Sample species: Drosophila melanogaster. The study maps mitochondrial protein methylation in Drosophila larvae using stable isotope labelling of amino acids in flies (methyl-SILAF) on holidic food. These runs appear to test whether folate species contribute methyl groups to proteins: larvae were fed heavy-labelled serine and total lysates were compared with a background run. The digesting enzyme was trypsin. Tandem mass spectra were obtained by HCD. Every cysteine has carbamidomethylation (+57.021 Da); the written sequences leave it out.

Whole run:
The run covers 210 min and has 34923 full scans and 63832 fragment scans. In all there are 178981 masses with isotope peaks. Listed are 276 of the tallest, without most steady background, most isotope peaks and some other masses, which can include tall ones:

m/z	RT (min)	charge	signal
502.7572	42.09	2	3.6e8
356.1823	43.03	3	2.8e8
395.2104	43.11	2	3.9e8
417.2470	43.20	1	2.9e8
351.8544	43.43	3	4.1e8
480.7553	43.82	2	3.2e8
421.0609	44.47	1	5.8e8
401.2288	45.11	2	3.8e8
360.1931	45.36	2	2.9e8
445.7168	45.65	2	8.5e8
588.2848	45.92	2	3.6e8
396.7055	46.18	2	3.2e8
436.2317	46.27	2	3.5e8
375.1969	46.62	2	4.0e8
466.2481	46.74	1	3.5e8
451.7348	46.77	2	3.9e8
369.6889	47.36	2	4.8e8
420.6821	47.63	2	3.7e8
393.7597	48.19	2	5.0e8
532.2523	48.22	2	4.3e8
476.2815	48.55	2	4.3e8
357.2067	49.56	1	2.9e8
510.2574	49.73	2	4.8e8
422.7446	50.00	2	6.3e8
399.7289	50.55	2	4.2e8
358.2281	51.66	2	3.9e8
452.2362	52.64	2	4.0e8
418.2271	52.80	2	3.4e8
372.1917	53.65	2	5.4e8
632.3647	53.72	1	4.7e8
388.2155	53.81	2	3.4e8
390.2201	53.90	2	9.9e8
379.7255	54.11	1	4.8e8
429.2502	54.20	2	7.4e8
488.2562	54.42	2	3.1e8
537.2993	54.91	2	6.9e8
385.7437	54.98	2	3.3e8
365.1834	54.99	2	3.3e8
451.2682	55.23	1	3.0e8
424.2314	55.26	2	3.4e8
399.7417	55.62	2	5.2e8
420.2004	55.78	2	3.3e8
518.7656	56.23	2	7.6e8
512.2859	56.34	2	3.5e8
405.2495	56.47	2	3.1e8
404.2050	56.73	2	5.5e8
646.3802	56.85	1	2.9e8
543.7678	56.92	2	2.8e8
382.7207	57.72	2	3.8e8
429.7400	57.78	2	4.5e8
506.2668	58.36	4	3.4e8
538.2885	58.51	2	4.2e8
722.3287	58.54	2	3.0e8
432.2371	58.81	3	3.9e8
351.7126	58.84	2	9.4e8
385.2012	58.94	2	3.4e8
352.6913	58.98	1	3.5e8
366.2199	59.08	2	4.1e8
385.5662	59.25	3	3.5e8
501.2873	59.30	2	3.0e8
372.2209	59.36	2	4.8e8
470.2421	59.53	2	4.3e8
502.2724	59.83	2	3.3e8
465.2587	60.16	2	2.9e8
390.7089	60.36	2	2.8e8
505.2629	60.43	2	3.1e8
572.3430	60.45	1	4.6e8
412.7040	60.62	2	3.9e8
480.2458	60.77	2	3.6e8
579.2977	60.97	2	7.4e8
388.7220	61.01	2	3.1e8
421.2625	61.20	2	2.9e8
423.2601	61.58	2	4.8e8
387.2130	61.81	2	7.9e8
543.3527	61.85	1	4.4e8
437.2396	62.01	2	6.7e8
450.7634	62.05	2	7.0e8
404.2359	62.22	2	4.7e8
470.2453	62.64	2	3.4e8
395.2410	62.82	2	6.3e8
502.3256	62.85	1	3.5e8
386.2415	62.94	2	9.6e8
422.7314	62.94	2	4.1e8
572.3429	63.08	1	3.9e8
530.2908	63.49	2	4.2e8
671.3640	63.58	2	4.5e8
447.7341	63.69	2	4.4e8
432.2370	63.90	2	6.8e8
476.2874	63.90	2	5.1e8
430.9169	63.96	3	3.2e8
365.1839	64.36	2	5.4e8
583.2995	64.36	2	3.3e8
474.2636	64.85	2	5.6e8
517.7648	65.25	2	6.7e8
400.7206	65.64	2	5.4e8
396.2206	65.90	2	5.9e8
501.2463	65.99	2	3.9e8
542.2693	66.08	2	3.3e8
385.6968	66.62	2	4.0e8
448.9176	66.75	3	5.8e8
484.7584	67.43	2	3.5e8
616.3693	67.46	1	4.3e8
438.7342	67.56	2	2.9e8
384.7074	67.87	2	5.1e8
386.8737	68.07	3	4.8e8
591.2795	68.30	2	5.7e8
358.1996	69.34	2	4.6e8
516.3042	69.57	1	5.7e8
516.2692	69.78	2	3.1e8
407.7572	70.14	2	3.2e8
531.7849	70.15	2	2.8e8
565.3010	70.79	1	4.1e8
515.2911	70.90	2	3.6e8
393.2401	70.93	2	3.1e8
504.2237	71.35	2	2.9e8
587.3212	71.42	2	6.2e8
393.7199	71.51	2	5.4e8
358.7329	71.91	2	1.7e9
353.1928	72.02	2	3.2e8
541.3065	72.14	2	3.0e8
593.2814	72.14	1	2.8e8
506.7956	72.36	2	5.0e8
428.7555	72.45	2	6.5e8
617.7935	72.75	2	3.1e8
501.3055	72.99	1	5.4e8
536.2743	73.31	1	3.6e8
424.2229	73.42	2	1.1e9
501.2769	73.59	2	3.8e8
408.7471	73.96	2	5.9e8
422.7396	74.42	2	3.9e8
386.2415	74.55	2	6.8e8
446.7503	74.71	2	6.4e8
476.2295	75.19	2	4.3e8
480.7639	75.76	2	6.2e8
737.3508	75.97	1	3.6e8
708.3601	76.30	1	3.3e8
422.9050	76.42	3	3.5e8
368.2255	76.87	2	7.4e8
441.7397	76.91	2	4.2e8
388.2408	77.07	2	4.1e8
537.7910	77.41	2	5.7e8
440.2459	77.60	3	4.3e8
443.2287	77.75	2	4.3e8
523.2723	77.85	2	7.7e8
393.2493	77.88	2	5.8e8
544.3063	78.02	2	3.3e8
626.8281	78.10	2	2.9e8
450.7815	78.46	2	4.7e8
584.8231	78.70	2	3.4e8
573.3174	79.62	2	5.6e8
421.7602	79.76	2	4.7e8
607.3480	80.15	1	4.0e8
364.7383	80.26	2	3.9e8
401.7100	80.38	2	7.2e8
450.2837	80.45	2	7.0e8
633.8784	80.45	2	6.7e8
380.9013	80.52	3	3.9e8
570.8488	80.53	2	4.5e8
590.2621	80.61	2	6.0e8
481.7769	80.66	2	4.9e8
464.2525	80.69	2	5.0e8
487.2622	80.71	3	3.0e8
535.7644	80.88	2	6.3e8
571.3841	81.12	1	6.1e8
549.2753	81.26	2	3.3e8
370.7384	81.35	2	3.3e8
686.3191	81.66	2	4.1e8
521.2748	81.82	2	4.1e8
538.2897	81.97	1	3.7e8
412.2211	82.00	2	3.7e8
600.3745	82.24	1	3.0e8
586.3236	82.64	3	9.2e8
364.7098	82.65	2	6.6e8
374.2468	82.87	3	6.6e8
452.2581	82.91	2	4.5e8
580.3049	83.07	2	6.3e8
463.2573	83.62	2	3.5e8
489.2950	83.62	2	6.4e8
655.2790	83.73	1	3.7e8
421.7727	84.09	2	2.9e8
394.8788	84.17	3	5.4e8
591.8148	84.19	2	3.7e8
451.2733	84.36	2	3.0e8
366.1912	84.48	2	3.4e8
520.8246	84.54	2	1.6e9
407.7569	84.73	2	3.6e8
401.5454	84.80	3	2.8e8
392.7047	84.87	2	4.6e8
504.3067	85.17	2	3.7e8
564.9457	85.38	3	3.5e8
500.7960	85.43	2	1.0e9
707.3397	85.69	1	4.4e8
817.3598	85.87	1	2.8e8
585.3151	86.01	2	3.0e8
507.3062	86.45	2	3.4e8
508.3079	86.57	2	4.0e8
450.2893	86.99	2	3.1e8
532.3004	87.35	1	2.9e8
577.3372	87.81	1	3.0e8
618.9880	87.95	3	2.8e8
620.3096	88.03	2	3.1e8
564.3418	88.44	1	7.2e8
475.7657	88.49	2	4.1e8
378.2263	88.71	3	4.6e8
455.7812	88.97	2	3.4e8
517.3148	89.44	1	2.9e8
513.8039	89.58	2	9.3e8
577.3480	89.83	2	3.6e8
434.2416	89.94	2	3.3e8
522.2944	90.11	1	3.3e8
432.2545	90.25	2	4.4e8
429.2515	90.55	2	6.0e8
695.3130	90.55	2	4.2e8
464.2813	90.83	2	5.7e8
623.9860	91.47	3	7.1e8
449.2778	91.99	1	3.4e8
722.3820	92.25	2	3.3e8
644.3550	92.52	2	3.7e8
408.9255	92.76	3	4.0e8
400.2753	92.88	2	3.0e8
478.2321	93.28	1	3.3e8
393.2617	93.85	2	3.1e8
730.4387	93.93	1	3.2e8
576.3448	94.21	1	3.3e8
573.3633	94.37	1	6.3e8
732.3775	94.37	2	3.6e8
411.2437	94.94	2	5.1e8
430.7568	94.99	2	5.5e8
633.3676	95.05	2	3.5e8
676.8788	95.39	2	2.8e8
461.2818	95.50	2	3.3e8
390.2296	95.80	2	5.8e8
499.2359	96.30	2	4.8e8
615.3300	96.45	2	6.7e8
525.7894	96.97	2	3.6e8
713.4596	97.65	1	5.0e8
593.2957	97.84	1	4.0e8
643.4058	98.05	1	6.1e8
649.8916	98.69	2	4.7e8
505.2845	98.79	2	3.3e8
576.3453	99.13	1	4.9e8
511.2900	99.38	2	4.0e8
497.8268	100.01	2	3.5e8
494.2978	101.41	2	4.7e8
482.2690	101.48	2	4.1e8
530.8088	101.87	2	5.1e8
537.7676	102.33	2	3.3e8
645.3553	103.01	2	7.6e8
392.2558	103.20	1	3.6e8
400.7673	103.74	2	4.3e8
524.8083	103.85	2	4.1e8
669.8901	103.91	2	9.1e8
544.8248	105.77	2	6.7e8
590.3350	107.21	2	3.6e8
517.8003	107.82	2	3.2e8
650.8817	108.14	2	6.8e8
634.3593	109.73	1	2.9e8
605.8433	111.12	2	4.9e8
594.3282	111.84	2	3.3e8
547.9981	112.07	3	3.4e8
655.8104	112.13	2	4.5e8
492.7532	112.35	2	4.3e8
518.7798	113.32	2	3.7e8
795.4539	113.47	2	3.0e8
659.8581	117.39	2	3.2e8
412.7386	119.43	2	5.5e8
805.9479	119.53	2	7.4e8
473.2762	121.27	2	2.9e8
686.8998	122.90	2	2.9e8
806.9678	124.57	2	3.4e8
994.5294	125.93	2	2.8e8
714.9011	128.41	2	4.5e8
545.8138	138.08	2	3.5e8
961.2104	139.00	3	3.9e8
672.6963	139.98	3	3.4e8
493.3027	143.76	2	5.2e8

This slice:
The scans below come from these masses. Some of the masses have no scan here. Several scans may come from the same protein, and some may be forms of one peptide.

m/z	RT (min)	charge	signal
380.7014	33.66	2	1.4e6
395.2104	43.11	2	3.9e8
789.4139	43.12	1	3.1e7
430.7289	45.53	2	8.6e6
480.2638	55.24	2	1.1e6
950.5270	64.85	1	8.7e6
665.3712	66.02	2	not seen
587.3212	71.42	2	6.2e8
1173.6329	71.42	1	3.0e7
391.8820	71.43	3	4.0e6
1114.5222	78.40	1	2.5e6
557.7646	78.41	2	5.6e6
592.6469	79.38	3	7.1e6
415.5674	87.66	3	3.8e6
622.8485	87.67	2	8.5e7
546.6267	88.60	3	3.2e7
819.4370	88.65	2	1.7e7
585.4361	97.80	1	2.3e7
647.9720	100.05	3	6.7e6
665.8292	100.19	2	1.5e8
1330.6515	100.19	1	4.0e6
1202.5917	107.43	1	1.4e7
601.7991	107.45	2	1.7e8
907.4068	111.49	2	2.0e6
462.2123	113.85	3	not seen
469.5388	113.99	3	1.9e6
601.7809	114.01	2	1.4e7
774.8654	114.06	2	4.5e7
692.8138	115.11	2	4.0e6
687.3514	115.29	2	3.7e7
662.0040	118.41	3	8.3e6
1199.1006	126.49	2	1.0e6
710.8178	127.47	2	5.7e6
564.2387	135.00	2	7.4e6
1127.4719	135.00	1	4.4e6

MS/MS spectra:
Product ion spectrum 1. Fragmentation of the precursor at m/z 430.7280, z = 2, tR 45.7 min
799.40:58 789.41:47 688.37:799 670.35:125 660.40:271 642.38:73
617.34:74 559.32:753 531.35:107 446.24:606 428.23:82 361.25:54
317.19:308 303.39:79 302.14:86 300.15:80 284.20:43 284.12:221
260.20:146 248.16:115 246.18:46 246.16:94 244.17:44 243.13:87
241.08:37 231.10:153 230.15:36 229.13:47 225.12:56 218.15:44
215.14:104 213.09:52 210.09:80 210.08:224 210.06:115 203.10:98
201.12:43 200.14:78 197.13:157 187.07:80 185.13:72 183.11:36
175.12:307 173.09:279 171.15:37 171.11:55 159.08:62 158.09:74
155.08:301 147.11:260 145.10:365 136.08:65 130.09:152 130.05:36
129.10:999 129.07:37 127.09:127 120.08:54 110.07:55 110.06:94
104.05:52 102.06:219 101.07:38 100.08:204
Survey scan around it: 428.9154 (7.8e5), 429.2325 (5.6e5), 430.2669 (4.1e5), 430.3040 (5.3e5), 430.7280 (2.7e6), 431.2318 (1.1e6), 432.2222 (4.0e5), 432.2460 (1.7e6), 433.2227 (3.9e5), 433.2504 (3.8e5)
Matches:
1. ATEIEAAR [99%]
Protein: Short/branched chain specific acyl-CoA dehydrogenase, mitochondrial (GH07925p, Q9VVU1)
Fragment assignments: imm(E) 102.06; a2 145.10; b2-H2O 155.08; y1-NH3 158.09; b2 173.09; y1 175.12; int(TE-CO) 203.10; int(TE-H2O) 213.09; int(EI-CO) 215.14; int(EI-H2O) 225.12; y2-NH3 229.13; int(TE) 231.10; int(EI) 243.13; y2 246.16; b3-H2O 284.12; b3 302.14; y3 317.19; y4-H2O 428.23; y4 446.24; y5 559.32; y6-H2O 670.35; y6 688.37; y7 789.41

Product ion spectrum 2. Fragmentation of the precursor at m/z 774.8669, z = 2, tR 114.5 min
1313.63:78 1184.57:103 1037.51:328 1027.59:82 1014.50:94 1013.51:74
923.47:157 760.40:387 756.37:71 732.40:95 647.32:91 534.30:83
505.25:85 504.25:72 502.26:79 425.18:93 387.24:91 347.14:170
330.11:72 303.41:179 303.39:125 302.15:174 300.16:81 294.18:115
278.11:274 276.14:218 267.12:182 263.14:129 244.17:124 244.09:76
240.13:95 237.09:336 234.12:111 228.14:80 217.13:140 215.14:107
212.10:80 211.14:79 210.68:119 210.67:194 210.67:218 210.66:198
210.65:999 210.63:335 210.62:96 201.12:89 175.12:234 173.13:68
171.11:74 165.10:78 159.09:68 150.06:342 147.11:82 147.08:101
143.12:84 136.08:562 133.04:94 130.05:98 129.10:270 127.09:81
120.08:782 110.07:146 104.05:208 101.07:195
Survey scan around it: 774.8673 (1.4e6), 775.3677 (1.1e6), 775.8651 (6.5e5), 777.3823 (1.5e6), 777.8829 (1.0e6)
Matches:
1. KQFGDAIYNFQSM [99%]
Protein: Short/branched chain specific acyl-CoA dehydrogenase, mitochondrial (GH07925p, Q9VVU1)
Fragment assignments: imm(Q) 101.07; imm(M) 104.05; imm(F) 120.08; imm(Y) 136.08; y1 150.06; y2 237.09; b2-NH3 240.13; int(GDA) 244.09; int(DAI) 300.16; y3-H2O 347.14; int(YNF) 425.18; b6 647.32; a7 732.40; b7 760.40; b8 923.47; b9 1037.51; b10 1184.57

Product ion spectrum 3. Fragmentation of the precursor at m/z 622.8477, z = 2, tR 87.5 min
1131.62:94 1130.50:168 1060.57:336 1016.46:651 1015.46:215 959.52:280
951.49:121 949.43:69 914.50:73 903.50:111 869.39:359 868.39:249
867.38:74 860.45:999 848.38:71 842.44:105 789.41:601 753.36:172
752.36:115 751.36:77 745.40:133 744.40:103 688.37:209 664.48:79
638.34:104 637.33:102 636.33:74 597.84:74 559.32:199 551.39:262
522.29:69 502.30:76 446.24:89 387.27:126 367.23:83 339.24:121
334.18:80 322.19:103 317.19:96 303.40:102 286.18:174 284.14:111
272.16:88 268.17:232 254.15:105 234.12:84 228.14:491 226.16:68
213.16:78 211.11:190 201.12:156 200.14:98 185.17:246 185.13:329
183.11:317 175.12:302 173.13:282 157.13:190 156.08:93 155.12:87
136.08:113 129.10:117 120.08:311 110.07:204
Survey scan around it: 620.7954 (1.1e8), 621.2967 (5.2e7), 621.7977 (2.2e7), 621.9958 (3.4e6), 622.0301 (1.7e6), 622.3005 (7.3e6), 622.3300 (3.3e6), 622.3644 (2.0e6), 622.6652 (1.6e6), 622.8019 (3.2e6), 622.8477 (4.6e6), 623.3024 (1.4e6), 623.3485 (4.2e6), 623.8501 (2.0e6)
Relative to scan 1, the neutral mass is about 384.24 Da heavier. Recurring here: scan 1's y1, y3, y4, y5, y6 and y7.
Matches:
1. IATVATEIEAAR [99%]
Protein: Short/branched chain specific acyl-CoA dehydrogenase, mitochondrial (GH07925p, Q9VVU1)
Fragment assignments: a2 157.13; y1 175.12; b2 185.13; int(ATV-H2O) 254.15; b3-H2O 268.17; int(ATV) 272.16; b3 286.18; y3 317.19; b4-H2O 367.23; y4 446.24; y5 559.32; y6 688.37; y7 789.41; y8-H2O 842.44; y8 860.45; y9 959.52; y10 1060.57

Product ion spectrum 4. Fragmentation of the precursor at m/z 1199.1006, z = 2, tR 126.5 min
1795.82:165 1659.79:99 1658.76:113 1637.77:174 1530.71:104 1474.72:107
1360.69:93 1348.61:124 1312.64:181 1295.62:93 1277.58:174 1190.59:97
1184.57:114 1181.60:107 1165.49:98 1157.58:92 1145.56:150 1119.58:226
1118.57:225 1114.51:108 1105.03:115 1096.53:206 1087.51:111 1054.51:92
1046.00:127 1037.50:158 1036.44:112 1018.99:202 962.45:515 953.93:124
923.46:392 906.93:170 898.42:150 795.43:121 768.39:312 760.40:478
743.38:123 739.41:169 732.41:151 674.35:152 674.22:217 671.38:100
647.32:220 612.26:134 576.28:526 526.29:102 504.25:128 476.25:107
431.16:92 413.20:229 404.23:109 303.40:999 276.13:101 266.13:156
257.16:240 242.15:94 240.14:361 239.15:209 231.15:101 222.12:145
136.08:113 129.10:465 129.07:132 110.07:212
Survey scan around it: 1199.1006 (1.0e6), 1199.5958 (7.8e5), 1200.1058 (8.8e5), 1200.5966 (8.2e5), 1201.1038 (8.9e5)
Compared with scan 2, this peptide measures about 848.47 Da heavier. Shared peaks include scan 2's b6, b7, b8, b9 and b10.
Matches:
1. KQFGDAIYNFQSMQHQIATVA [90%]
Protein: Short/branched chain specific acyl-CoA dehydrogenase, mitochondrial (GH07925p, Q9VVU1)
Fragment assignments: imm(H) 110.07; imm(Y) 136.08; b2-H2O 239.15; b2-NH3 240.14; int(QI) 242.15; b2 257.16; int(QH) 266.13; int(QF) 276.13; b3 404.23; b5 576.28; b6 647.32; a7 732.41; y7 739.41; b7-NH3 743.38; b7 760.40; b15(2+) 898.42; b8 923.46; b16-NH3(2+) 953.93; b16(2+) 962.45; b17(2+) 1018.99; b9 1037.50; b18-NH3(2+) 1046.00; b18(2+) 1054.51; b19-NH3(2+) 1096.53; b19(2+) 1105.03; b20-H2O(2+) 1145.56; b10 1184.57; precursor-NH3(2+) 1190.59; b11-NH3 1295.62; b11 1312.64; y12 1360.69; y13 1474.72; b13 1530.71; y14 1637.77; b14 1658.76; b15 1795.82

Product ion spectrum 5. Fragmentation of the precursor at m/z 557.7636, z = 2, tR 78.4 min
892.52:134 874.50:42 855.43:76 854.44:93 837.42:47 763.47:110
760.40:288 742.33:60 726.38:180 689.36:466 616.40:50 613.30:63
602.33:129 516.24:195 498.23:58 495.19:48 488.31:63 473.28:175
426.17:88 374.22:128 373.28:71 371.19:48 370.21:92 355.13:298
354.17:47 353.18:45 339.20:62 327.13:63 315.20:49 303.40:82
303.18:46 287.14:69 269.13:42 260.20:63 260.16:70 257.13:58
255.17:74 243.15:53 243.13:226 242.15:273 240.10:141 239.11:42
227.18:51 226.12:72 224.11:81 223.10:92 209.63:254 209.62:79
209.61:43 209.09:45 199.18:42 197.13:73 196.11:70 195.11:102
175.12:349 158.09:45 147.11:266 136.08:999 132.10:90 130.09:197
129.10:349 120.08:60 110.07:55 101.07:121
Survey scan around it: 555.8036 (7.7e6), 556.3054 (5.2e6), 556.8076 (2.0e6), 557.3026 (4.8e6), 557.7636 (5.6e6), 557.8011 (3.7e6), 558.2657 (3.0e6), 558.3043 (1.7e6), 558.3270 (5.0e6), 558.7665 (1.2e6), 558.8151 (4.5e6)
Matches:
1. [Formyl]-YYASEVAQR [85%]
2. something unlisted [15%]
Protein: Short/branched chain specific acyl-CoA dehydrogenase, mitochondrial (GH07925p, Q9VVU1)
Fragment assignments: imm(Q) 101.07; imm(Y) 136.08; y1-NH3 158.09; y1 175.12; y2 303.18; a2 327.13; b2 355.13; y3 374.22; b3 426.17; y4 473.28; b4-H2O 495.19; y5 602.33; y6 689.36; y7 760.40

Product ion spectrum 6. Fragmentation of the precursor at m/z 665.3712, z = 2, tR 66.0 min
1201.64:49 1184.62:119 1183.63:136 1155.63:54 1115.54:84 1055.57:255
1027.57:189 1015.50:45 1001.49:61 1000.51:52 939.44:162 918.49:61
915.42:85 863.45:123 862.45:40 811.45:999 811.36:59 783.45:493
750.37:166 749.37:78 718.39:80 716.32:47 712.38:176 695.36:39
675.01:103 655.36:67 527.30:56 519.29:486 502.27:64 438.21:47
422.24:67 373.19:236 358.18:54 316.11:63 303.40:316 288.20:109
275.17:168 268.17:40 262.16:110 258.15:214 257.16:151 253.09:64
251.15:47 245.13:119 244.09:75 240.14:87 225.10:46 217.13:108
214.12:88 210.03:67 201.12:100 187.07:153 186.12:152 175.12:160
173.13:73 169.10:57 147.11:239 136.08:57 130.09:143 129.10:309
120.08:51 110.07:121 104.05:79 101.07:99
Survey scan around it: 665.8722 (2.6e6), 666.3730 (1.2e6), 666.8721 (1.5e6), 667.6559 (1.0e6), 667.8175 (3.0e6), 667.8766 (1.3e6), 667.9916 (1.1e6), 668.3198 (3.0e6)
Matches:
1. RLQEQGVPFQK [99%]
Protein: Short/branched chain specific acyl-CoA dehydrogenase, mitochondrial (GH07925p, Q9VVU1)
Fragment assignments: imm(Q) 101.07; imm(F) 120.08; y1-H2O 129.10; y1-NH3 130.09; y1 147.11; y2-H2O 257.16; y2-NH3 258.15; y2 275.17; int(PFQ) 373.19; y3 422.24; y4-NH3 502.27; y4 519.29; b4 527.30; b5 655.36; b6-NH3 695.36; b6 712.38; a7 783.45; b7 811.45; a9 1027.57; b9 1055.57; y10-H2O 1155.63; b10 1183.63

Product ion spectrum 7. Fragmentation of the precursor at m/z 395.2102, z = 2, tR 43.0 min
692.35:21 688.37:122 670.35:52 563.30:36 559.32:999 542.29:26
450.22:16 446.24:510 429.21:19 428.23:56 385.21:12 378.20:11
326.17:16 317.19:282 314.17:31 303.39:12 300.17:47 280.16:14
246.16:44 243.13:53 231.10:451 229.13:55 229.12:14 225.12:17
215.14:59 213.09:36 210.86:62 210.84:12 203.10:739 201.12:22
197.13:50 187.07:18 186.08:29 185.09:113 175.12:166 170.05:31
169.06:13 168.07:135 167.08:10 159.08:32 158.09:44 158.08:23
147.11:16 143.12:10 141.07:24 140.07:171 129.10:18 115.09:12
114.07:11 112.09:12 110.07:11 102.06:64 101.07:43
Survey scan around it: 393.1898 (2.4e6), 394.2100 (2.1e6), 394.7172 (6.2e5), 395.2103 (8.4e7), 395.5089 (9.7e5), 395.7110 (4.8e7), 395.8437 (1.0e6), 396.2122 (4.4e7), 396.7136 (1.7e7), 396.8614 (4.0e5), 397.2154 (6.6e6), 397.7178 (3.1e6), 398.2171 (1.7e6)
Relative to scan 1, this peptide measures about 71.04 Da lighter. The peaks in common include scan 1's y1, y2, y3, y4, y5 and y6. Moved by the same mass: scan 1's b3 to 231.10 (b2 here).
Matches:
1. TEIEAAR [99%]
Protein: Short/branched chain specific acyl-CoA dehydrogenase, mitochondrial (GH07925p, Q9VVU1)
Fragment assignments: imm(E) 102.06; imm(R-NH3) 112.09; y1-NH3 158.09; y1 175.12; a2 203.10; b2-H2O 213.09; int(EI-CO) 215.14; int(EI-H2O) 225.12; y2-NH3 229.13; b2 231.10; int(EI) 243.13; y2 246.16; y5(2+) 280.16; y3-NH3 300.17; int(IEA) 314.17; y3 317.19; b3-H2O 326.17; int(IEAA) 385.21; y4-H2O 428.23; y4-NH3 429.21; y4 446.24; y5-NH3 542.29; y5 559.32; y6-H2O 670.35; y6 688.37

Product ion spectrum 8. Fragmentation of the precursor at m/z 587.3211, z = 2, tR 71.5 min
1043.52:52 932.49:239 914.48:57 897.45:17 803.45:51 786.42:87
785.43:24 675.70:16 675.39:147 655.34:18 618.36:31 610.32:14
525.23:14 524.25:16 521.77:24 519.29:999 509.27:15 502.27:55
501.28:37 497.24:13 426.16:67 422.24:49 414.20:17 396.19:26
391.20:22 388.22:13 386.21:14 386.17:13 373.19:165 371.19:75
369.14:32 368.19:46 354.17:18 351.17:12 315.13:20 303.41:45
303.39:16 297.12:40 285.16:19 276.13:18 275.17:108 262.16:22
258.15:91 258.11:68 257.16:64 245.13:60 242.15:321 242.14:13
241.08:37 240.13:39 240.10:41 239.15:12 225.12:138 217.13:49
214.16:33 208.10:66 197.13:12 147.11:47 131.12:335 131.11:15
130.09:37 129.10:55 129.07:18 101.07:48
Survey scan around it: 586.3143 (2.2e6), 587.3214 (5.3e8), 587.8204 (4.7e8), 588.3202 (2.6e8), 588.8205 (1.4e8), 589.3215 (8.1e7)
Relative to scan 6, the neutral mass is about 156.10 Da lighter. Shared peaks include scan 6's y1, y2, y3 and y4. Shifted by that mass: scan 6's b4 to 371.19 (b3 here), b7 to 655.34 (b6 here).
Matches:
1. LQEQGVPFQK [99%]
Protein: Short/branched chain specific acyl-CoA dehydrogenase, mitochondrial (GH07925p, Q9VVU1)
Fragment assignments: imm(Q) 101.07; y1-H2O 129.10; y1-NH3 130.09; y1 147.11; int(VP) 197.13; a2 214.16; int(PF-CO) 217.13; b2-NH3 225.12; int(QE-H2O) 240.10; b2 242.15; int(PF) 245.13; y2-H2O 257.16; int(QE) 258.11; y2-NH3 258.15; y2 275.17; int(FQ) 276.13; int(QGV) 285.16; int(EQG-H2O) 297.12; int(EQG) 315.13; b3-NH3 354.17; b3 371.19; int(PFQ) 373.19; int(QEQ) 386.17; int(EQGV) 414.20; y3 422.24; y4-H2O 501.28; y4-NH3 502.27; y4 519.29; y9-H2O(2+) 521.77; y5 618.36; b6 655.34; y6 675.39; y7-NH3 786.42; y7 803.45; y8-H2O 914.48; y8 932.49; y9-NH3 1043.52

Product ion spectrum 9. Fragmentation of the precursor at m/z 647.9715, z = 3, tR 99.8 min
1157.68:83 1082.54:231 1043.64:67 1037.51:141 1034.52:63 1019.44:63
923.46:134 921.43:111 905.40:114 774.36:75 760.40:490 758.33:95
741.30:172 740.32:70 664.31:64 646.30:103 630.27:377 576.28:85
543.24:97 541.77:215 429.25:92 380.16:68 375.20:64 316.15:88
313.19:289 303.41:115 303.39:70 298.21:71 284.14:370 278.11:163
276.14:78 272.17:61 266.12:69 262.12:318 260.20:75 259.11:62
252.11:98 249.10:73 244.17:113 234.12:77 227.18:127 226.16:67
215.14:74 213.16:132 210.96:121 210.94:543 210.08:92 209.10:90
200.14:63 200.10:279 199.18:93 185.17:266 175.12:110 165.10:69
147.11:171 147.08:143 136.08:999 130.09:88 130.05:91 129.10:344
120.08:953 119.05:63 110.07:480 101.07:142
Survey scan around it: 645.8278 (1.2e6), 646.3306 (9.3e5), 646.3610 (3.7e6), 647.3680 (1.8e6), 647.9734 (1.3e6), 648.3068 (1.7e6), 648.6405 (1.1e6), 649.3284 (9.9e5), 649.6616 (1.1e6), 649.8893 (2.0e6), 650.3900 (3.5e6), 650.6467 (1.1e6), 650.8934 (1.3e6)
Against scan 2, this peptide measures about 393.17 Da heavier. Recurring here: that scan's b7, b8 and b9. Moved by the same mass: scan 2's y1 to 543.24 (y4 here), y2 to 630.27 (y5 here).
Matches:
1. KQFGDAIYNFQSMQHQ [99%]
Protein: Short/branched chain specific acyl-CoA dehydrogenase, mitochondrial (GH07925p, Q9VVU1)
Fragment assignments: imm(Q) 101.07; imm(H) 110.07; imm(F) 120.08; y1-NH3 130.05; imm(Y) 136.08; y1 147.08; int(NF-CO) 234.12; int(NF) 262.12; y2-H2O 266.12; int(QF) 276.14; int(YN) 278.11; y2 284.14; y4 543.24; b5 576.28; y5 630.27; y6-H2O 740.32; y6-NH3 741.30; y6 758.33; b7 760.40; y7 905.40; b8 923.46; y8 1019.44; b9 1037.51

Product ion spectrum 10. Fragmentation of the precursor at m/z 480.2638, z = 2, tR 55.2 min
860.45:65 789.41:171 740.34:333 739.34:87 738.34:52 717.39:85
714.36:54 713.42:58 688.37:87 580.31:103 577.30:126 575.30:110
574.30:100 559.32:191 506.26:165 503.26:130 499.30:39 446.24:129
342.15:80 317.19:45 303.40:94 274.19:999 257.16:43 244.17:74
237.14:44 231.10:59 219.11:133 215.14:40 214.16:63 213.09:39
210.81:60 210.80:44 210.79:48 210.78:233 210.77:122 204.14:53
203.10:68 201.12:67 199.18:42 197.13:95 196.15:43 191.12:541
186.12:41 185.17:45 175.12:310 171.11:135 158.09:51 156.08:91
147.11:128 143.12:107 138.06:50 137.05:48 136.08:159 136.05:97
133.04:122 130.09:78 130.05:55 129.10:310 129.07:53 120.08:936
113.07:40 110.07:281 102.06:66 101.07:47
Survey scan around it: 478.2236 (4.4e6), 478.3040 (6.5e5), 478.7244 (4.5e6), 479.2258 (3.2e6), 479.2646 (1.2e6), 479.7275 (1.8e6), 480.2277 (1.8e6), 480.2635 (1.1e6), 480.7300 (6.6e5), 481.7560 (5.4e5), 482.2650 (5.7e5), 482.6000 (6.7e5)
Compared with scan 1, the neutral mass is about 99.07 Da heavier. The peaks in common include scan 1's y1, y3, y4, y5, y6 and y7.
Matches:
1. VATEIEAAR [99%]
Protein: Short/branched chain specific acyl-CoA dehydrogenase, mitochondrial (GH07925p, Q9VVU1)
Fragment assignments: imm(E) 102.06; a2 143.12; y1-NH3 158.09; b2 171.11; y1 175.12; a3 244.17; y3 317.19; y4 446.24; y5 559.32; y6 688.37; y7 789.41; y8 860.45

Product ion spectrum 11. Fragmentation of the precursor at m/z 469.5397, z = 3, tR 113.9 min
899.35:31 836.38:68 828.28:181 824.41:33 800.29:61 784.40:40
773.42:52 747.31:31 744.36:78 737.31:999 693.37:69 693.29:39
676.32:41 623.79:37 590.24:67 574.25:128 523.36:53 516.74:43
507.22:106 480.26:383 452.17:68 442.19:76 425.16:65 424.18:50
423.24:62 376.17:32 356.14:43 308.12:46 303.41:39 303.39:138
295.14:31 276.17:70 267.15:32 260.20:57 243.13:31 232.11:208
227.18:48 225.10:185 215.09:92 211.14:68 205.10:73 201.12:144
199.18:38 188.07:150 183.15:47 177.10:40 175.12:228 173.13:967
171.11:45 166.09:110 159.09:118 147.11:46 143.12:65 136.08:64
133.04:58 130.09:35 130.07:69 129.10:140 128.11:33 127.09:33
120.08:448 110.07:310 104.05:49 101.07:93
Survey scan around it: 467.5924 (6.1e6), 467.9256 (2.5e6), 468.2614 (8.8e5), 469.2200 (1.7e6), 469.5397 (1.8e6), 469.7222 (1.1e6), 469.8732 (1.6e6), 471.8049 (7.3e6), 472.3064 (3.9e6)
Matches:
1. CVDWMGGVGFTR plus a sodium ion in place of a proton (+21.982 Da), site not determined [90%]
Protein: Short/branched chain specific acyl-CoA dehydrogenase, mitochondrial (GH07925p, Q9VVU1)
Fragment assignments: imm(M) 104.05; imm(F) 120.08; a1 133.04; imm(W) 159.09; y1 175.12; a2 232.11; y2 276.17; y3 423.24; y4 480.26; y10(2+) 574.25; y11(2+) 623.79; y7 693.37; a7 800.29; y8 824.41; b7 828.28

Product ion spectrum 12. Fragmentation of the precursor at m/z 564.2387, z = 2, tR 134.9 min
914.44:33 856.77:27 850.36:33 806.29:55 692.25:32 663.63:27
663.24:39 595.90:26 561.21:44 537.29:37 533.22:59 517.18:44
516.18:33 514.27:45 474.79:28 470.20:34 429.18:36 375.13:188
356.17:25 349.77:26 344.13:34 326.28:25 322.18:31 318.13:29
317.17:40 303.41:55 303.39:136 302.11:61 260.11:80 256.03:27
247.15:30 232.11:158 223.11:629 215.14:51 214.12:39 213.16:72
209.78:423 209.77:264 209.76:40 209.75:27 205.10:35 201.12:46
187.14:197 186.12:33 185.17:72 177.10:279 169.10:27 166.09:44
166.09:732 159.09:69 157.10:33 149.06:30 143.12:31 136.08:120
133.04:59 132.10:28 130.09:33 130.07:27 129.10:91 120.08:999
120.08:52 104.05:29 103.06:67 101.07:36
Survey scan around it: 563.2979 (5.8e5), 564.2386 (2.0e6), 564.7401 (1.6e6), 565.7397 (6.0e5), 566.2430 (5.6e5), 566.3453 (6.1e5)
Matches:
1. CVDWMGGVGF [99%]
Protein: Short/branched chain specific acyl-CoA dehydrogenase, mitochondrial (GH07925p, Q9VVU1)
Fragment assignments: imm(M) 104.05; imm(F) 120.08; int(GV-CO) 129.10; a1 133.04; int(GV) 157.10; imm(W) 159.09; y1 166.09; y2-H2O 205.10; int(GGV) 214.12; y2 223.11; a2 232.11; b2 260.11; int(DW) 302.11; int(WM) 318.13; y3 322.18; b3 375.13; a4 533.22; b4 561.21; b5 692.25; b7 806.29; y8-H2O 850.36

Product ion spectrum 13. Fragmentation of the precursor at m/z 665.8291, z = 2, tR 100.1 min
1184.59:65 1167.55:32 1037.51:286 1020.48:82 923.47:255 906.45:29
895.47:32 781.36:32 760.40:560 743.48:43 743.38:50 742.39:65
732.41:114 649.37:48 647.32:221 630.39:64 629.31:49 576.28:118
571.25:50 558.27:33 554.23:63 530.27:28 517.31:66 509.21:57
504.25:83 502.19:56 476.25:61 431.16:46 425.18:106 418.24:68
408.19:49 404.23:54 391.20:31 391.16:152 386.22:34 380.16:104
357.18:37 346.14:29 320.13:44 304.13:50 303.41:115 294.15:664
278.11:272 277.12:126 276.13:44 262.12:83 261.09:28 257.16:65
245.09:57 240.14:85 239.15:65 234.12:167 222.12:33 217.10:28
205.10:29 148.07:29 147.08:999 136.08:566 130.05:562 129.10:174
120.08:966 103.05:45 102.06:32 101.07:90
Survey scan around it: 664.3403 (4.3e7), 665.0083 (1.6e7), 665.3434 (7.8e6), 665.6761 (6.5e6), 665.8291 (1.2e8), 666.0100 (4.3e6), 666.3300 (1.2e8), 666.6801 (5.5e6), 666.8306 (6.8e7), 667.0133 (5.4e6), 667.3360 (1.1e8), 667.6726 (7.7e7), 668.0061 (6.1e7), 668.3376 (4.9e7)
Relative to scan 2, this peptide measures about 218.08 Da lighter. The peaks in common include that scan's b6, b7, b8, b9 and b10.
Matches:
1. KQFGDAIYNFQ [99%]
Protein: Short/branched chain specific acyl-CoA dehydrogenase, mitochondrial (GH07925p, Q9VVU1)
Fragment assignments: imm(Q) 101.07; imm(F) 120.08; y1-NH3 130.05; imm(Y) 136.08; y1 147.08; int(FG) 205.10; int(NF-CO) 234.12; b2-H2O 239.15; b2-NH3 240.14; b2 257.16; int(NF) 262.12; y2-H2O 276.13; y2-NH3 277.12; int(YN) 278.11; y2 294.15; int(FGD) 320.13; int(GDAI) 357.18; b3-H2O 386.22; y3-NH3 391.16; int(IYN) 391.20; b3 404.23; y3 408.19; int(YNF) 425.18; y4-NH3 554.23; b5-H2O 558.27; y4 571.25; b5 576.28; b6-H2O 629.31; b6 647.32; a7 732.41; b7-H2O 742.39; b7-NH3 743.38; b7 760.40; a8 895.47; b8 923.47; b9-NH3 1020.48; b9 1037.51; b10-NH3 1167.55; b10 1184.59

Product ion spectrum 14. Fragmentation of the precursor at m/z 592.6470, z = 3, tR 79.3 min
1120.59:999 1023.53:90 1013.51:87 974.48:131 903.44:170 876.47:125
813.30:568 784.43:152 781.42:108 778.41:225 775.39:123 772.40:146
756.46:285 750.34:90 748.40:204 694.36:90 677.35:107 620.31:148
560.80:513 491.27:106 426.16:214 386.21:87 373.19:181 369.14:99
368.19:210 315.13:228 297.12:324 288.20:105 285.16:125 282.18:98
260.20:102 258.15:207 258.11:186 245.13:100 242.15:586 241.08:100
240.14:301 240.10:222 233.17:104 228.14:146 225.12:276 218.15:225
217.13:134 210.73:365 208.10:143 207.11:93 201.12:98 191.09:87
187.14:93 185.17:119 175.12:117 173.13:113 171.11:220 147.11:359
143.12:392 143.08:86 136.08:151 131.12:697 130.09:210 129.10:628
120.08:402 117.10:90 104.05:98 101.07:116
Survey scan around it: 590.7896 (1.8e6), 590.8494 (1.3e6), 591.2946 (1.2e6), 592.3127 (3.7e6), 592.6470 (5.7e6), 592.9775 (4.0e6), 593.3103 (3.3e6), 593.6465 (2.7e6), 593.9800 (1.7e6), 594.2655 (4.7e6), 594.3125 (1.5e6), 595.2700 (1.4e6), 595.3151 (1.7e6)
Matches:
1. LQEQGVPFQKEAAMAK as its M+1 isotope [99%]
Protein: Short/branched chain specific acyl-CoA dehydrogenase, mitochondrial (GH07925p, Q9VVU1)
Fragment assignments: imm(Q) 101.07; imm(M) 104.05; imm(F) 120.08; y1-H2O 129.10; y1-NH3 130.09; y1 147.11; y2-NH3 201.12; y2 218.15; b2-NH3 225.12; b2 242.15; int(QGV) 285.16; int(EQG-H2O) 297.12; int(EQG) 315.13; int(QKE-H2O) 368.19; int(PFQ) 373.19; int(QKE) 386.21; y5 491.27; y10(2+) 560.80; y6 620.31; y13-NH3(2+) 694.36; y7 748.40; y8 876.47; y9 1023.53; y10 1120.59

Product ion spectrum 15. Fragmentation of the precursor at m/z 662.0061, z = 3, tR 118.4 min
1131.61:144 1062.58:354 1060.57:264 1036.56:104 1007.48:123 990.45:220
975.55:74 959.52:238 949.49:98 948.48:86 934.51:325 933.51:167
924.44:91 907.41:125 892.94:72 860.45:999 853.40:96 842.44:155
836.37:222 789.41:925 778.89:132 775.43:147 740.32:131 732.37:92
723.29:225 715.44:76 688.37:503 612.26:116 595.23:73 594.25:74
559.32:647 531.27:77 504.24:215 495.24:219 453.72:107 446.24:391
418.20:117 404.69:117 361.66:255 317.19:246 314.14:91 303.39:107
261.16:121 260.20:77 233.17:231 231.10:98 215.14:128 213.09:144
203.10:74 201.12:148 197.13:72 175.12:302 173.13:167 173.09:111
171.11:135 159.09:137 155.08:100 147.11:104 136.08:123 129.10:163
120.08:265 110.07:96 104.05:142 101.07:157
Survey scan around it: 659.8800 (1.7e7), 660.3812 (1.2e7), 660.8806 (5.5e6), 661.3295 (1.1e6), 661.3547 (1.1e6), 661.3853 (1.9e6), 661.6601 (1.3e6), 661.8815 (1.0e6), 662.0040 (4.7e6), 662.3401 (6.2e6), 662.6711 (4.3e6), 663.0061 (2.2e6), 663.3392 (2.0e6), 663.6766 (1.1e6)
Against scan 3, the neutral mass is about 739.32 Da heavier. Recurring here: that scan's y3, y4, y5, y6, y7, y8, y9 and y10. Moved by the same mass: scan 3's b2 to 924.44 (b8 here).
Matches:
1. QSMQHQIATVATEIEAAR [99%]
Protein: Short/branched chain specific acyl-CoA dehydrogenase, mitochondrial (GH07925p, Q9VVU1)
Fragment assignments: a1 101.07; imm(M) 104.05; imm(H) 110.07; int(AT-H2O) 155.08; int(VA) 171.11; int(AT) 173.09; int(TV-CO) 173.13; y1 175.12; int(TV) 201.12; int(TE-CO) 203.10; int(TE-H2O) 213.09; int(TE) 231.10; y3 317.19; b6-H2O(2+) 361.66; b7-H2O(2+) 418.20; y4 446.24; b8-H2O(2+) 453.72; b9-H2O(2+) 504.24; y5 559.32; b5-H2O 594.25; b5-NH3 595.23; b5 612.26; y6 688.37; b6-NH3 723.29; b6 740.32; y7 789.41; b7-NH3 836.37; y8-H2O 842.44; b7 853.40; y8 860.45; b8-NH3 907.41; b8 924.44; y9 959.52; b9-H2O 1007.48; y10 1060.57; y11 1131.61

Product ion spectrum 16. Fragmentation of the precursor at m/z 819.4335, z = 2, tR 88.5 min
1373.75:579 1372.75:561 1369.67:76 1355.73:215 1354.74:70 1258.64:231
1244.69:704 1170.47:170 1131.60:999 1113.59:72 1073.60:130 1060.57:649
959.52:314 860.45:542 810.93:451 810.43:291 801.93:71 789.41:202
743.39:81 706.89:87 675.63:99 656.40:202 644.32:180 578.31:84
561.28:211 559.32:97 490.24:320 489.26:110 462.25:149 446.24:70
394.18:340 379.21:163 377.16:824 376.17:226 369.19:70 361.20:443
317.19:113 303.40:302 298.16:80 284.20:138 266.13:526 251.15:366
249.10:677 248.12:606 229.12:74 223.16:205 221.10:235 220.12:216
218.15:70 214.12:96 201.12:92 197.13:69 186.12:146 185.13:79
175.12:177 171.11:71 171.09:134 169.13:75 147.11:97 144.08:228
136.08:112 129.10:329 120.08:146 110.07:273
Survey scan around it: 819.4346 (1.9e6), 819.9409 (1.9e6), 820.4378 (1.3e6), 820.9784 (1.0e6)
Against scan 15, this peptide measures about 346.14 Da lighter. Shared peaks include that scan's y3, y4, y5, y7, y8, y9, y10 and y11. Shifted by that mass: that scan's b8 to 578.31 (b5 here).
Matches:
1. QHQIATVATEIEAAR [99%]
Protein: Short/branched chain specific acyl-CoA dehydrogenase, mitochondrial (GH07925p, Q9VVU1)
Fragment assignments: imm(H) 110.07; int(VA) 171.11; y1 175.12; int(IA) 185.13; int(TV) 201.12; b2-H2O 248.12; b2-NH3 249.10; b2 266.13; y3 317.19; b3-H2O 376.17; b3-NH3 377.16; int(HQI) 379.21; b3 394.18; y4 446.24; b4-H2O 489.26; b4-NH3 490.24; y5 559.32; b5-NH3 561.28; b5 578.31; y7 789.41; precursor-H2O(2+) 810.43; precursor-NH3(2+) 810.93; y8 860.45; y9 959.52; y10 1060.57; y11-H2O 1113.59; y11 1131.60; y12 1244.69; y13-H2O 1354.74; y13-NH3 1355.73; y13 1372.75; y13 13C 1373.75

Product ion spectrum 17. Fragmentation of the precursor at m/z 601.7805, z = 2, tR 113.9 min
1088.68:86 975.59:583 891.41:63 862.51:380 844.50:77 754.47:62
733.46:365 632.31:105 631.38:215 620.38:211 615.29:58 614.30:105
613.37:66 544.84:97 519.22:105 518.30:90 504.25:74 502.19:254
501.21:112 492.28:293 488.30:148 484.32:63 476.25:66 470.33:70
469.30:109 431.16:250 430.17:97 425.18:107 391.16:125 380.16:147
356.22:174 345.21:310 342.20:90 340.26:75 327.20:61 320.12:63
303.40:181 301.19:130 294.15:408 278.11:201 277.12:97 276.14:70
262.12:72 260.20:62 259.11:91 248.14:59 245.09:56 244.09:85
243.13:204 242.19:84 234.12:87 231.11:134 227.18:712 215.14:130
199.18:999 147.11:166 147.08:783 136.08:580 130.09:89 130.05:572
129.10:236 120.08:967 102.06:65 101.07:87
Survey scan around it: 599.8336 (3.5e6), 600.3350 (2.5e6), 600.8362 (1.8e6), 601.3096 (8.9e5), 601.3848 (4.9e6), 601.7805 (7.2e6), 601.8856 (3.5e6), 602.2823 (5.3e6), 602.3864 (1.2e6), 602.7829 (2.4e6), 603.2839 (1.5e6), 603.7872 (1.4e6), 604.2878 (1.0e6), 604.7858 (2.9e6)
Relative to scan 13, the neutral mass is about 128.10 Da lighter. Shared peaks include that scan's y1 and y2. Shifted by that mass: scan 13's b3 to 276.14 (b2 here), b6 to 519.22 (b5 here), b7 to 632.31 (b6 here).
Matches:
1. QFGDAIYNFQ [99%]
Protein: Short/branched chain specific acyl-CoA dehydrogenase, mitochondrial (GH07925p, Q9VVU1)
Fragment assignments: a1 101.07; imm(F) 120.08; y1-NH3 130.05; imm(Y) 136.08; y1 147.08; int(GDA) 244.09; a2 248.14; b2-NH3 259.11; b2 276.14; y2-NH3 277.12; y2 294.15; int(FGD) 320.12; y3-NH3 391.16; int(YNF) 425.18; b4-H2O 430.17; b4-NH3 431.16; b5-H2O 501.21; b5-NH3 502.19; b5 519.22; b6-H2O 614.30; b6 632.31; b8-H2O 891.41

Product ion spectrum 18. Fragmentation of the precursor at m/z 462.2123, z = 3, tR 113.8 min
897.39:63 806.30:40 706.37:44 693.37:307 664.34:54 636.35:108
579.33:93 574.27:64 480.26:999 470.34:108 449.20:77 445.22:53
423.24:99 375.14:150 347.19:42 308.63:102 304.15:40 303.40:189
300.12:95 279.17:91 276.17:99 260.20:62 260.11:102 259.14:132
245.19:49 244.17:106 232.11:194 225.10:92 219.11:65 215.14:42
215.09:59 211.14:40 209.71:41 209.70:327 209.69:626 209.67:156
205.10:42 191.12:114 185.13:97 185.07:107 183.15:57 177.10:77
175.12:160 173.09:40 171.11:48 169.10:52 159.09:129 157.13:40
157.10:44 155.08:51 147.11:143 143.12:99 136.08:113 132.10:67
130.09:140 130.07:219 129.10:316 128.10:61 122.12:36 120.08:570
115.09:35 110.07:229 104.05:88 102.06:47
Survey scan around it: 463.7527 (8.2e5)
Relative to scan 11, the neutral mass is about 21.98 Da lighter. Recurring here: that scan's y1, y2, y3, y4 and y7. Moved by the same mass: that scan's b7 to 806.30.
Matches:
1. CVDWMGGVGFTR [99%]
Protein: Short/branched chain specific acyl-CoA dehydrogenase, mitochondrial (GH07925p, Q9VVU1)
Fragment assignments: imm(M) 104.05; imm(F) 120.08; imm(W) 159.09; y1 175.12; a2 232.11; y2-NH3 259.14; b2 260.11; y2 276.17; b3 375.14; y3 423.24; y4 480.26; y5 579.33; y6 636.35; y7 693.37; b7 806.30

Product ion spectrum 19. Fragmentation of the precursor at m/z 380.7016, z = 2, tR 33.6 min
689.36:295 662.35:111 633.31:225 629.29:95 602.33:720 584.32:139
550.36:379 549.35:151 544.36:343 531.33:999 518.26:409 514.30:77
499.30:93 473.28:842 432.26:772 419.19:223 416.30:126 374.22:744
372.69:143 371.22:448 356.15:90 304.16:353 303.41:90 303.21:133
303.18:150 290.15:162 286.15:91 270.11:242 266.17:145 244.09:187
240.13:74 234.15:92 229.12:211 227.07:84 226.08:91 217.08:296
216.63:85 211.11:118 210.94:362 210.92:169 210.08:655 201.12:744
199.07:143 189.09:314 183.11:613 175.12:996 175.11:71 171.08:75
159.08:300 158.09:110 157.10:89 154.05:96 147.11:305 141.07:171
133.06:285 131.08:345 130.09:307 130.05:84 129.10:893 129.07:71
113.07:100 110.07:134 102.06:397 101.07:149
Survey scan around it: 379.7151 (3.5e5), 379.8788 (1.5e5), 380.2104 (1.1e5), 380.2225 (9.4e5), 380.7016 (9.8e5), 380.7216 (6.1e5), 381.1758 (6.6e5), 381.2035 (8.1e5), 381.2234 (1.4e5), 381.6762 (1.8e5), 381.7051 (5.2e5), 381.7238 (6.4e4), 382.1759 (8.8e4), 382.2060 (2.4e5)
Relative to scan 5, this peptide measures about 354.12 Da lighter. The peaks in common include that scan's y1, y2, y3, y4, y5 and y6.
Matches:
1. ASEVAQR [99%]
Protein: Short/branched chain specific acyl-CoA dehydrogenase, mitochondrial (GH07925p, Q9VVU1)
Fragment assignments: imm(Q) 101.07; imm(E) 102.06; a2 131.08; b2-H2O 141.07; y1-NH3 158.09; b2 159.08; y1 175.12; b3-H2O 270.11; y2-NH3 286.15; y2 303.18; y3 374.22; y4 473.28; y5-H2O 584.32; y5 602.33; y6 689.36

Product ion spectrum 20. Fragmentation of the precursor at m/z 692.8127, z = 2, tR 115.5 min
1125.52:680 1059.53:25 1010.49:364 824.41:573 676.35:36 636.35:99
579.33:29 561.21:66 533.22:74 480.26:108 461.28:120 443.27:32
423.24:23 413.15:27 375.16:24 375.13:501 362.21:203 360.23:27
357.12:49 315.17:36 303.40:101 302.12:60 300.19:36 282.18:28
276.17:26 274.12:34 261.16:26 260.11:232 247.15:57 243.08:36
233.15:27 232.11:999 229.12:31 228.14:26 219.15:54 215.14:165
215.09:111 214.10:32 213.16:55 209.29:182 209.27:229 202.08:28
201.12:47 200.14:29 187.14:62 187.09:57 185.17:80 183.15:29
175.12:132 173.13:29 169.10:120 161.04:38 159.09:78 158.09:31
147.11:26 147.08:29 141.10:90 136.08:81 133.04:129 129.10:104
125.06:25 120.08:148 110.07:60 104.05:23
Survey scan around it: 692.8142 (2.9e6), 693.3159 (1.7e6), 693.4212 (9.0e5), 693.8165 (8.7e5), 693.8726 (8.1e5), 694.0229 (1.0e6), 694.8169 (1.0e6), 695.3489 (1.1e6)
The same neutral mass as scan 18, at another charge, but 2 min later. The peaks in common include that scan's b2, b3, y1, y2, y3, y4, y5 and y6.
Matches:
1. CVDWMGGVGFTR [99%]
Protein: Short/branched chain specific acyl-CoA dehydrogenase, mitochondrial (GH07925p, Q9VVU1)
Fragment assignments: imm(M) 104.05; imm(F) 120.08; a1 133.04; y1-NH3 158.09; imm(W) 159.09; y1 175.12; a2 232.11; b2 260.11; int(DW-CO) 274.12; y2 276.17; int(DW) 302.12; b3-H2O 357.12; b3 375.13; y3 423.24; y4 480.26; a4 533.22; b4 561.21; y5 579.33; y6 636.35; y7-NH3 676.35; y8 824.41; y9 1010.49; y10 1125.52

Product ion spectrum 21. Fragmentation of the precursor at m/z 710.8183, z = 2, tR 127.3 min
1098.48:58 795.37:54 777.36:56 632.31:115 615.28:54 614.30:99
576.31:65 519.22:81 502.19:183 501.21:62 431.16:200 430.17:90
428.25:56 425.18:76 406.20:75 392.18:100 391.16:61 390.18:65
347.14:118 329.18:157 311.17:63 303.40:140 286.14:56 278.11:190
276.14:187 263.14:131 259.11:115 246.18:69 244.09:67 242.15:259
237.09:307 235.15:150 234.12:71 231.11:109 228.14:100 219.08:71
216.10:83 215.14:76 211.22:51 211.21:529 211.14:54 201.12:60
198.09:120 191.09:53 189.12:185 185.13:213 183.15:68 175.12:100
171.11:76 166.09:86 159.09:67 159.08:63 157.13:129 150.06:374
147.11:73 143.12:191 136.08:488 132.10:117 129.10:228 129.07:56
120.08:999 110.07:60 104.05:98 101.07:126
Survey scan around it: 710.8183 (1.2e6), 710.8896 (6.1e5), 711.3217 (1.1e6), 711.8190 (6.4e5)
Relative to scan 2, the neutral mass is about 128.10 Da lighter. Recurring here: that scan's y1 and y2. Moved by the same mass: that scan's b6 to 519.22 (b5 here), b7 to 632.31 (b6 here), b8 to 795.37 (b7 here).
Matches:
1. QFGDAIYNFQSM [99%]
Protein: Short/branched chain specific acyl-CoA dehydrogenase, mitochondrial (GH07925p, Q9VVU1)
Fragment assignments: a1 101.07; imm(M) 104.05; imm(F) 120.08; imm(Y) 136.08; y1 150.06; int(AI-CO) 157.13; int(AI) 185.13; int(QS-H2O) 198.09; int(QS) 216.10; y2-H2O 219.08; y2 237.09; int(GDA) 244.09; b2-NH3 259.11; b2 276.14; int(YN) 278.11; y3-H2O 347.14; int(NFQ) 390.18; int(FGDA) 391.16; int(YNF) 425.18; b4-H2O 430.17; b4-NH3 431.16; b5-H2O 501.21; b5-NH3 502.19; b5 519.22; b6-H2O 614.30; b6-NH3 615.28; b6 632.31; b7-H2O 777.36; b7 795.37

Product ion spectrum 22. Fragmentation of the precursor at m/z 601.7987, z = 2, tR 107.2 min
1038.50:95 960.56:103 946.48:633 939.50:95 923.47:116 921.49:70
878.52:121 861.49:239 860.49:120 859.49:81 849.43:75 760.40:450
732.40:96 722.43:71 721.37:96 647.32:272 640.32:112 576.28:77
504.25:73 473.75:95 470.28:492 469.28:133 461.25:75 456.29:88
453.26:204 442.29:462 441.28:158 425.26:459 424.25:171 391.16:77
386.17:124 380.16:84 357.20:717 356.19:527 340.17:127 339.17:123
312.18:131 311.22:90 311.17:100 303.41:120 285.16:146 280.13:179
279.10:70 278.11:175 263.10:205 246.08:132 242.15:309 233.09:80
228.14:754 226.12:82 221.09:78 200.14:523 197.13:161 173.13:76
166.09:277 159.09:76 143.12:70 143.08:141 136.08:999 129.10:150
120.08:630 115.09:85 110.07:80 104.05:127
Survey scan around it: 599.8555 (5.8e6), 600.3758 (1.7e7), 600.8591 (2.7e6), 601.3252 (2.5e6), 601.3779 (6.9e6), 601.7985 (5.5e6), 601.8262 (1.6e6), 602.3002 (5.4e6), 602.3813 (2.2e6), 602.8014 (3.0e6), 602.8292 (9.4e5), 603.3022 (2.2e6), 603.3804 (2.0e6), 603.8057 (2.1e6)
Against scan 13, the neutral mass is about 128.06 Da lighter. Recurring here: scan 13's b5, b6, b7 and b8. Shifted by that mass: that scan's y2 to 166.09 (y1 here), y3 to 280.13 (y2 here).
Matches:
1. KQFGDAIYNF [99%]
Protein: Short/branched chain specific acyl-CoA dehydrogenase, mitochondrial (GH07925p, Q9VVU1)
Fragment assignments: imm(F) 120.08; imm(Y) 136.08; y1 166.09; y2-NH3 263.10; y2 280.13; int(FGDA) 391.16; b4 461.25; b5 576.28; b6 647.32; a7 732.40; b7 760.40; b8 923.47

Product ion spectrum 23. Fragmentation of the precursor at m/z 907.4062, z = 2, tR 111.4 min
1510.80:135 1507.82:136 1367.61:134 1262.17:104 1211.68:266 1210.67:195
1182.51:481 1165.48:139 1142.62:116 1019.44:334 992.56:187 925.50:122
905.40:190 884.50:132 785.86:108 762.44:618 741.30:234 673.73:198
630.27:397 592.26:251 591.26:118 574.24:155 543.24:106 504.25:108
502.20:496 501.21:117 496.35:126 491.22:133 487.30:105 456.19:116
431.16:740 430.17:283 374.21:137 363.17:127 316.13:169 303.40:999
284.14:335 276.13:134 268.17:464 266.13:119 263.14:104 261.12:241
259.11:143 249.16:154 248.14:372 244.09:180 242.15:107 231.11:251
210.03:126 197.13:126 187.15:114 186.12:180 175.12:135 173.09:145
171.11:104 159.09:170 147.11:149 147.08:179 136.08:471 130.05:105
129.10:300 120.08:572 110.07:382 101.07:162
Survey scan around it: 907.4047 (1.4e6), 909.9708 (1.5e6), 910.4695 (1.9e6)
Compared with scan 9, the neutral mass is about 128.09 Da lighter. Shared peaks include scan 9's y1, y2, y4, y5, y7 and y8.
Matches:
1. QFGDAIYNFQSMQHQ [99%]
Protein: Short/branched chain specific acyl-CoA dehydrogenase, mitochondrial (GH07925p, Q9VVU1)
Fragment assignments: a1 101.07; imm(H) 110.07; imm(F) 120.08; y1-NH3 130.05; imm(Y) 136.08; y1 147.08; int(GDA) 244.09; a2 248.14; b2-NH3 259.11; y2-H2O 266.13; b2 276.13; y2 284.14; b3-NH3 316.13; int(FQS) 363.17; b4-H2O 430.17; b4-NH3 431.16; b5-H2O 501.21; b5-NH3 502.20; y4 543.24; y5 630.27; y6-NH3 741.30; y7 905.40; y8 1019.44; y9-NH3 1165.48; y9 1182.51

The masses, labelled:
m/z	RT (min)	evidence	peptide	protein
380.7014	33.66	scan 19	ASEVAQR	Short/branched chain specific acyl-CoA dehydrogenase, mitochondrial (Q9VVU1)
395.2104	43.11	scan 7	TEIEAAR	Short/branched chain specific acyl-CoA dehydrogenase, mitochondrial (Q9VVU1)
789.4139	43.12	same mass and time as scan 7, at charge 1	TEIEAAR	Short/branched chain specific acyl-CoA dehydrogenase, mitochondrial (Q9VVU1)
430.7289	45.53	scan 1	ATEIEAAR	Short/branched chain specific acyl-CoA dehydrogenase, mitochondrial (Q9VVU1)
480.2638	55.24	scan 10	VATEIEAAR	Short/branched chain specific acyl-CoA dehydrogenase, mitochondrial (Q9VVU1)
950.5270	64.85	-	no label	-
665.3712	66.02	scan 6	RLQEQGVPFQK	Short/branched chain specific acyl-CoA dehydrogenase, mitochondrial (Q9VVU1)
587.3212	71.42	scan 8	LQEQGVPFQK	Short/branched chain specific acyl-CoA dehydrogenase, mitochondrial (Q9VVU1)
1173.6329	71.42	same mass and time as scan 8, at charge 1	LQEQGVPFQK	Short/branched chain specific acyl-CoA dehydrogenase, mitochondrial (Q9VVU1)
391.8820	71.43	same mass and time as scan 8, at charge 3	LQEQGVPFQK	Short/branched chain specific acyl-CoA dehydrogenase, mitochondrial (Q9VVU1)
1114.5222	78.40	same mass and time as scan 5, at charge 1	[Formyl]-YYASEVAQR	Short/branched chain specific acyl-CoA dehydrogenase, mitochondrial (Q9VVU1)
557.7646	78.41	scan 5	[Formyl]-YYASEVAQR	Short/branched chain specific acyl-CoA dehydrogenase, mitochondrial (Q9VVU1)
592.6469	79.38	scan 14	LQEQGVPFQKEAAMAK as its M+1 isotope	Short/branched chain specific acyl-CoA dehydrogenase, mitochondrial (Q9VVU1)
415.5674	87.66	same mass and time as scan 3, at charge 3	IATVATEIEAAR	Short/branched chain specific acyl-CoA dehydrogenase, mitochondrial (Q9VVU1)
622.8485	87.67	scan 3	IATVATEIEAAR	Short/branched chain specific acyl-CoA dehydrogenase, mitochondrial (Q9VVU1)
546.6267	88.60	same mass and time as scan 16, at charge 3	QHQIATVATEIEAAR	Short/branched chain specific acyl-CoA dehydrogenase, mitochondrial (Q9VVU1)
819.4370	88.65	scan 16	QHQIATVATEIEAAR	Short/branched chain specific acyl-CoA dehydrogenase, mitochondrial (Q9VVU1)
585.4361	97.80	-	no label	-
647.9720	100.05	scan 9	KQFGDAIYNFQSMQHQ	Short/branched chain specific acyl-CoA dehydrogenase, mitochondrial (Q9VVU1)
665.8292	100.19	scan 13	KQFGDAIYNFQ	Short/branched chain specific acyl-CoA dehydrogenase, mitochondrial (Q9VVU1)
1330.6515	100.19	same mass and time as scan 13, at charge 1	KQFGDAIYNFQ	Short/branched chain specific acyl-CoA dehydrogenase, mitochondrial (Q9VVU1)
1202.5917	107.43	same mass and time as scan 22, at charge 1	KQFGDAIYNF	Short/branched chain specific acyl-CoA dehydrogenase, mitochondrial (Q9VVU1)
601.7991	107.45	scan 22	KQFGDAIYNF	Short/branched chain specific acyl-CoA dehydrogenase, mitochondrial (Q9VVU1)
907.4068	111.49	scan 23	QFGDAIYNFQSMQHQ	Short/branched chain specific acyl-CoA dehydrogenase, mitochondrial (Q9VVU1)
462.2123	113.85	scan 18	CVDWMGGVGFTR	Short/branched chain specific acyl-CoA dehydrogenase, mitochondrial (Q9VVU1)
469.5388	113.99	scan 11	CVDWMGGVGFTR with a sodium ion in place of a proton (+21.982 Da) (unlocalised)	Short/branched chain specific acyl-CoA dehydrogenase, mitochondrial (Q9VVU1)
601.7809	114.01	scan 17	QFGDAIYNFQ	Short/branched chain specific acyl-CoA dehydrogenase, mitochondrial (Q9VVU1)
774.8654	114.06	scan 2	KQFGDAIYNFQSM	Short/branched chain specific acyl-CoA dehydrogenase, mitochondrial (Q9VVU1)
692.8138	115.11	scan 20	CVDWMGGVGFTR	Short/branched chain specific acyl-CoA dehydrogenase, mitochondrial (Q9VVU1)
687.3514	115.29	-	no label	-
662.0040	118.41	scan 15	QSMQHQIATVATEIEAAR	Short/branched chain specific acyl-CoA dehydrogenase, mitochondrial (Q9VVU1)
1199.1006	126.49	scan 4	KQFGDAIYNFQSMQHQIATVA	Short/branched chain specific acyl-CoA dehydrogenase, mitochondrial (Q9VVU1)
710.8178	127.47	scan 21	QFGDAIYNFQSM	Short/branched chain specific acyl-CoA dehydrogenase, mitochondrial (Q9VVU1)
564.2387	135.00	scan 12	CVDWMGGVGF	Short/branched chain specific acyl-CoA dehydrogenase, mitochondrial (Q9VVU1)
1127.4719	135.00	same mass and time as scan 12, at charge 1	CVDWMGGVGF	Short/branched chain specific acyl-CoA dehydrogenase, mitochondrial (Q9VVU1)

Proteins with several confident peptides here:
- Scans 1, 2, 3, 4, 5, 6, 7, 8, 9, 10, 11, 12, 13, 14, 15, 16, 17, 18, 19, 20, 21, 22 and 23: 21 peptides of Short/branched chain specific acyl-CoA dehydrogenase, mitochondrial (GH07925p, Q9VVU1). These scans cover residues 300-327, 335-360 and 365-376 of its 414 residues.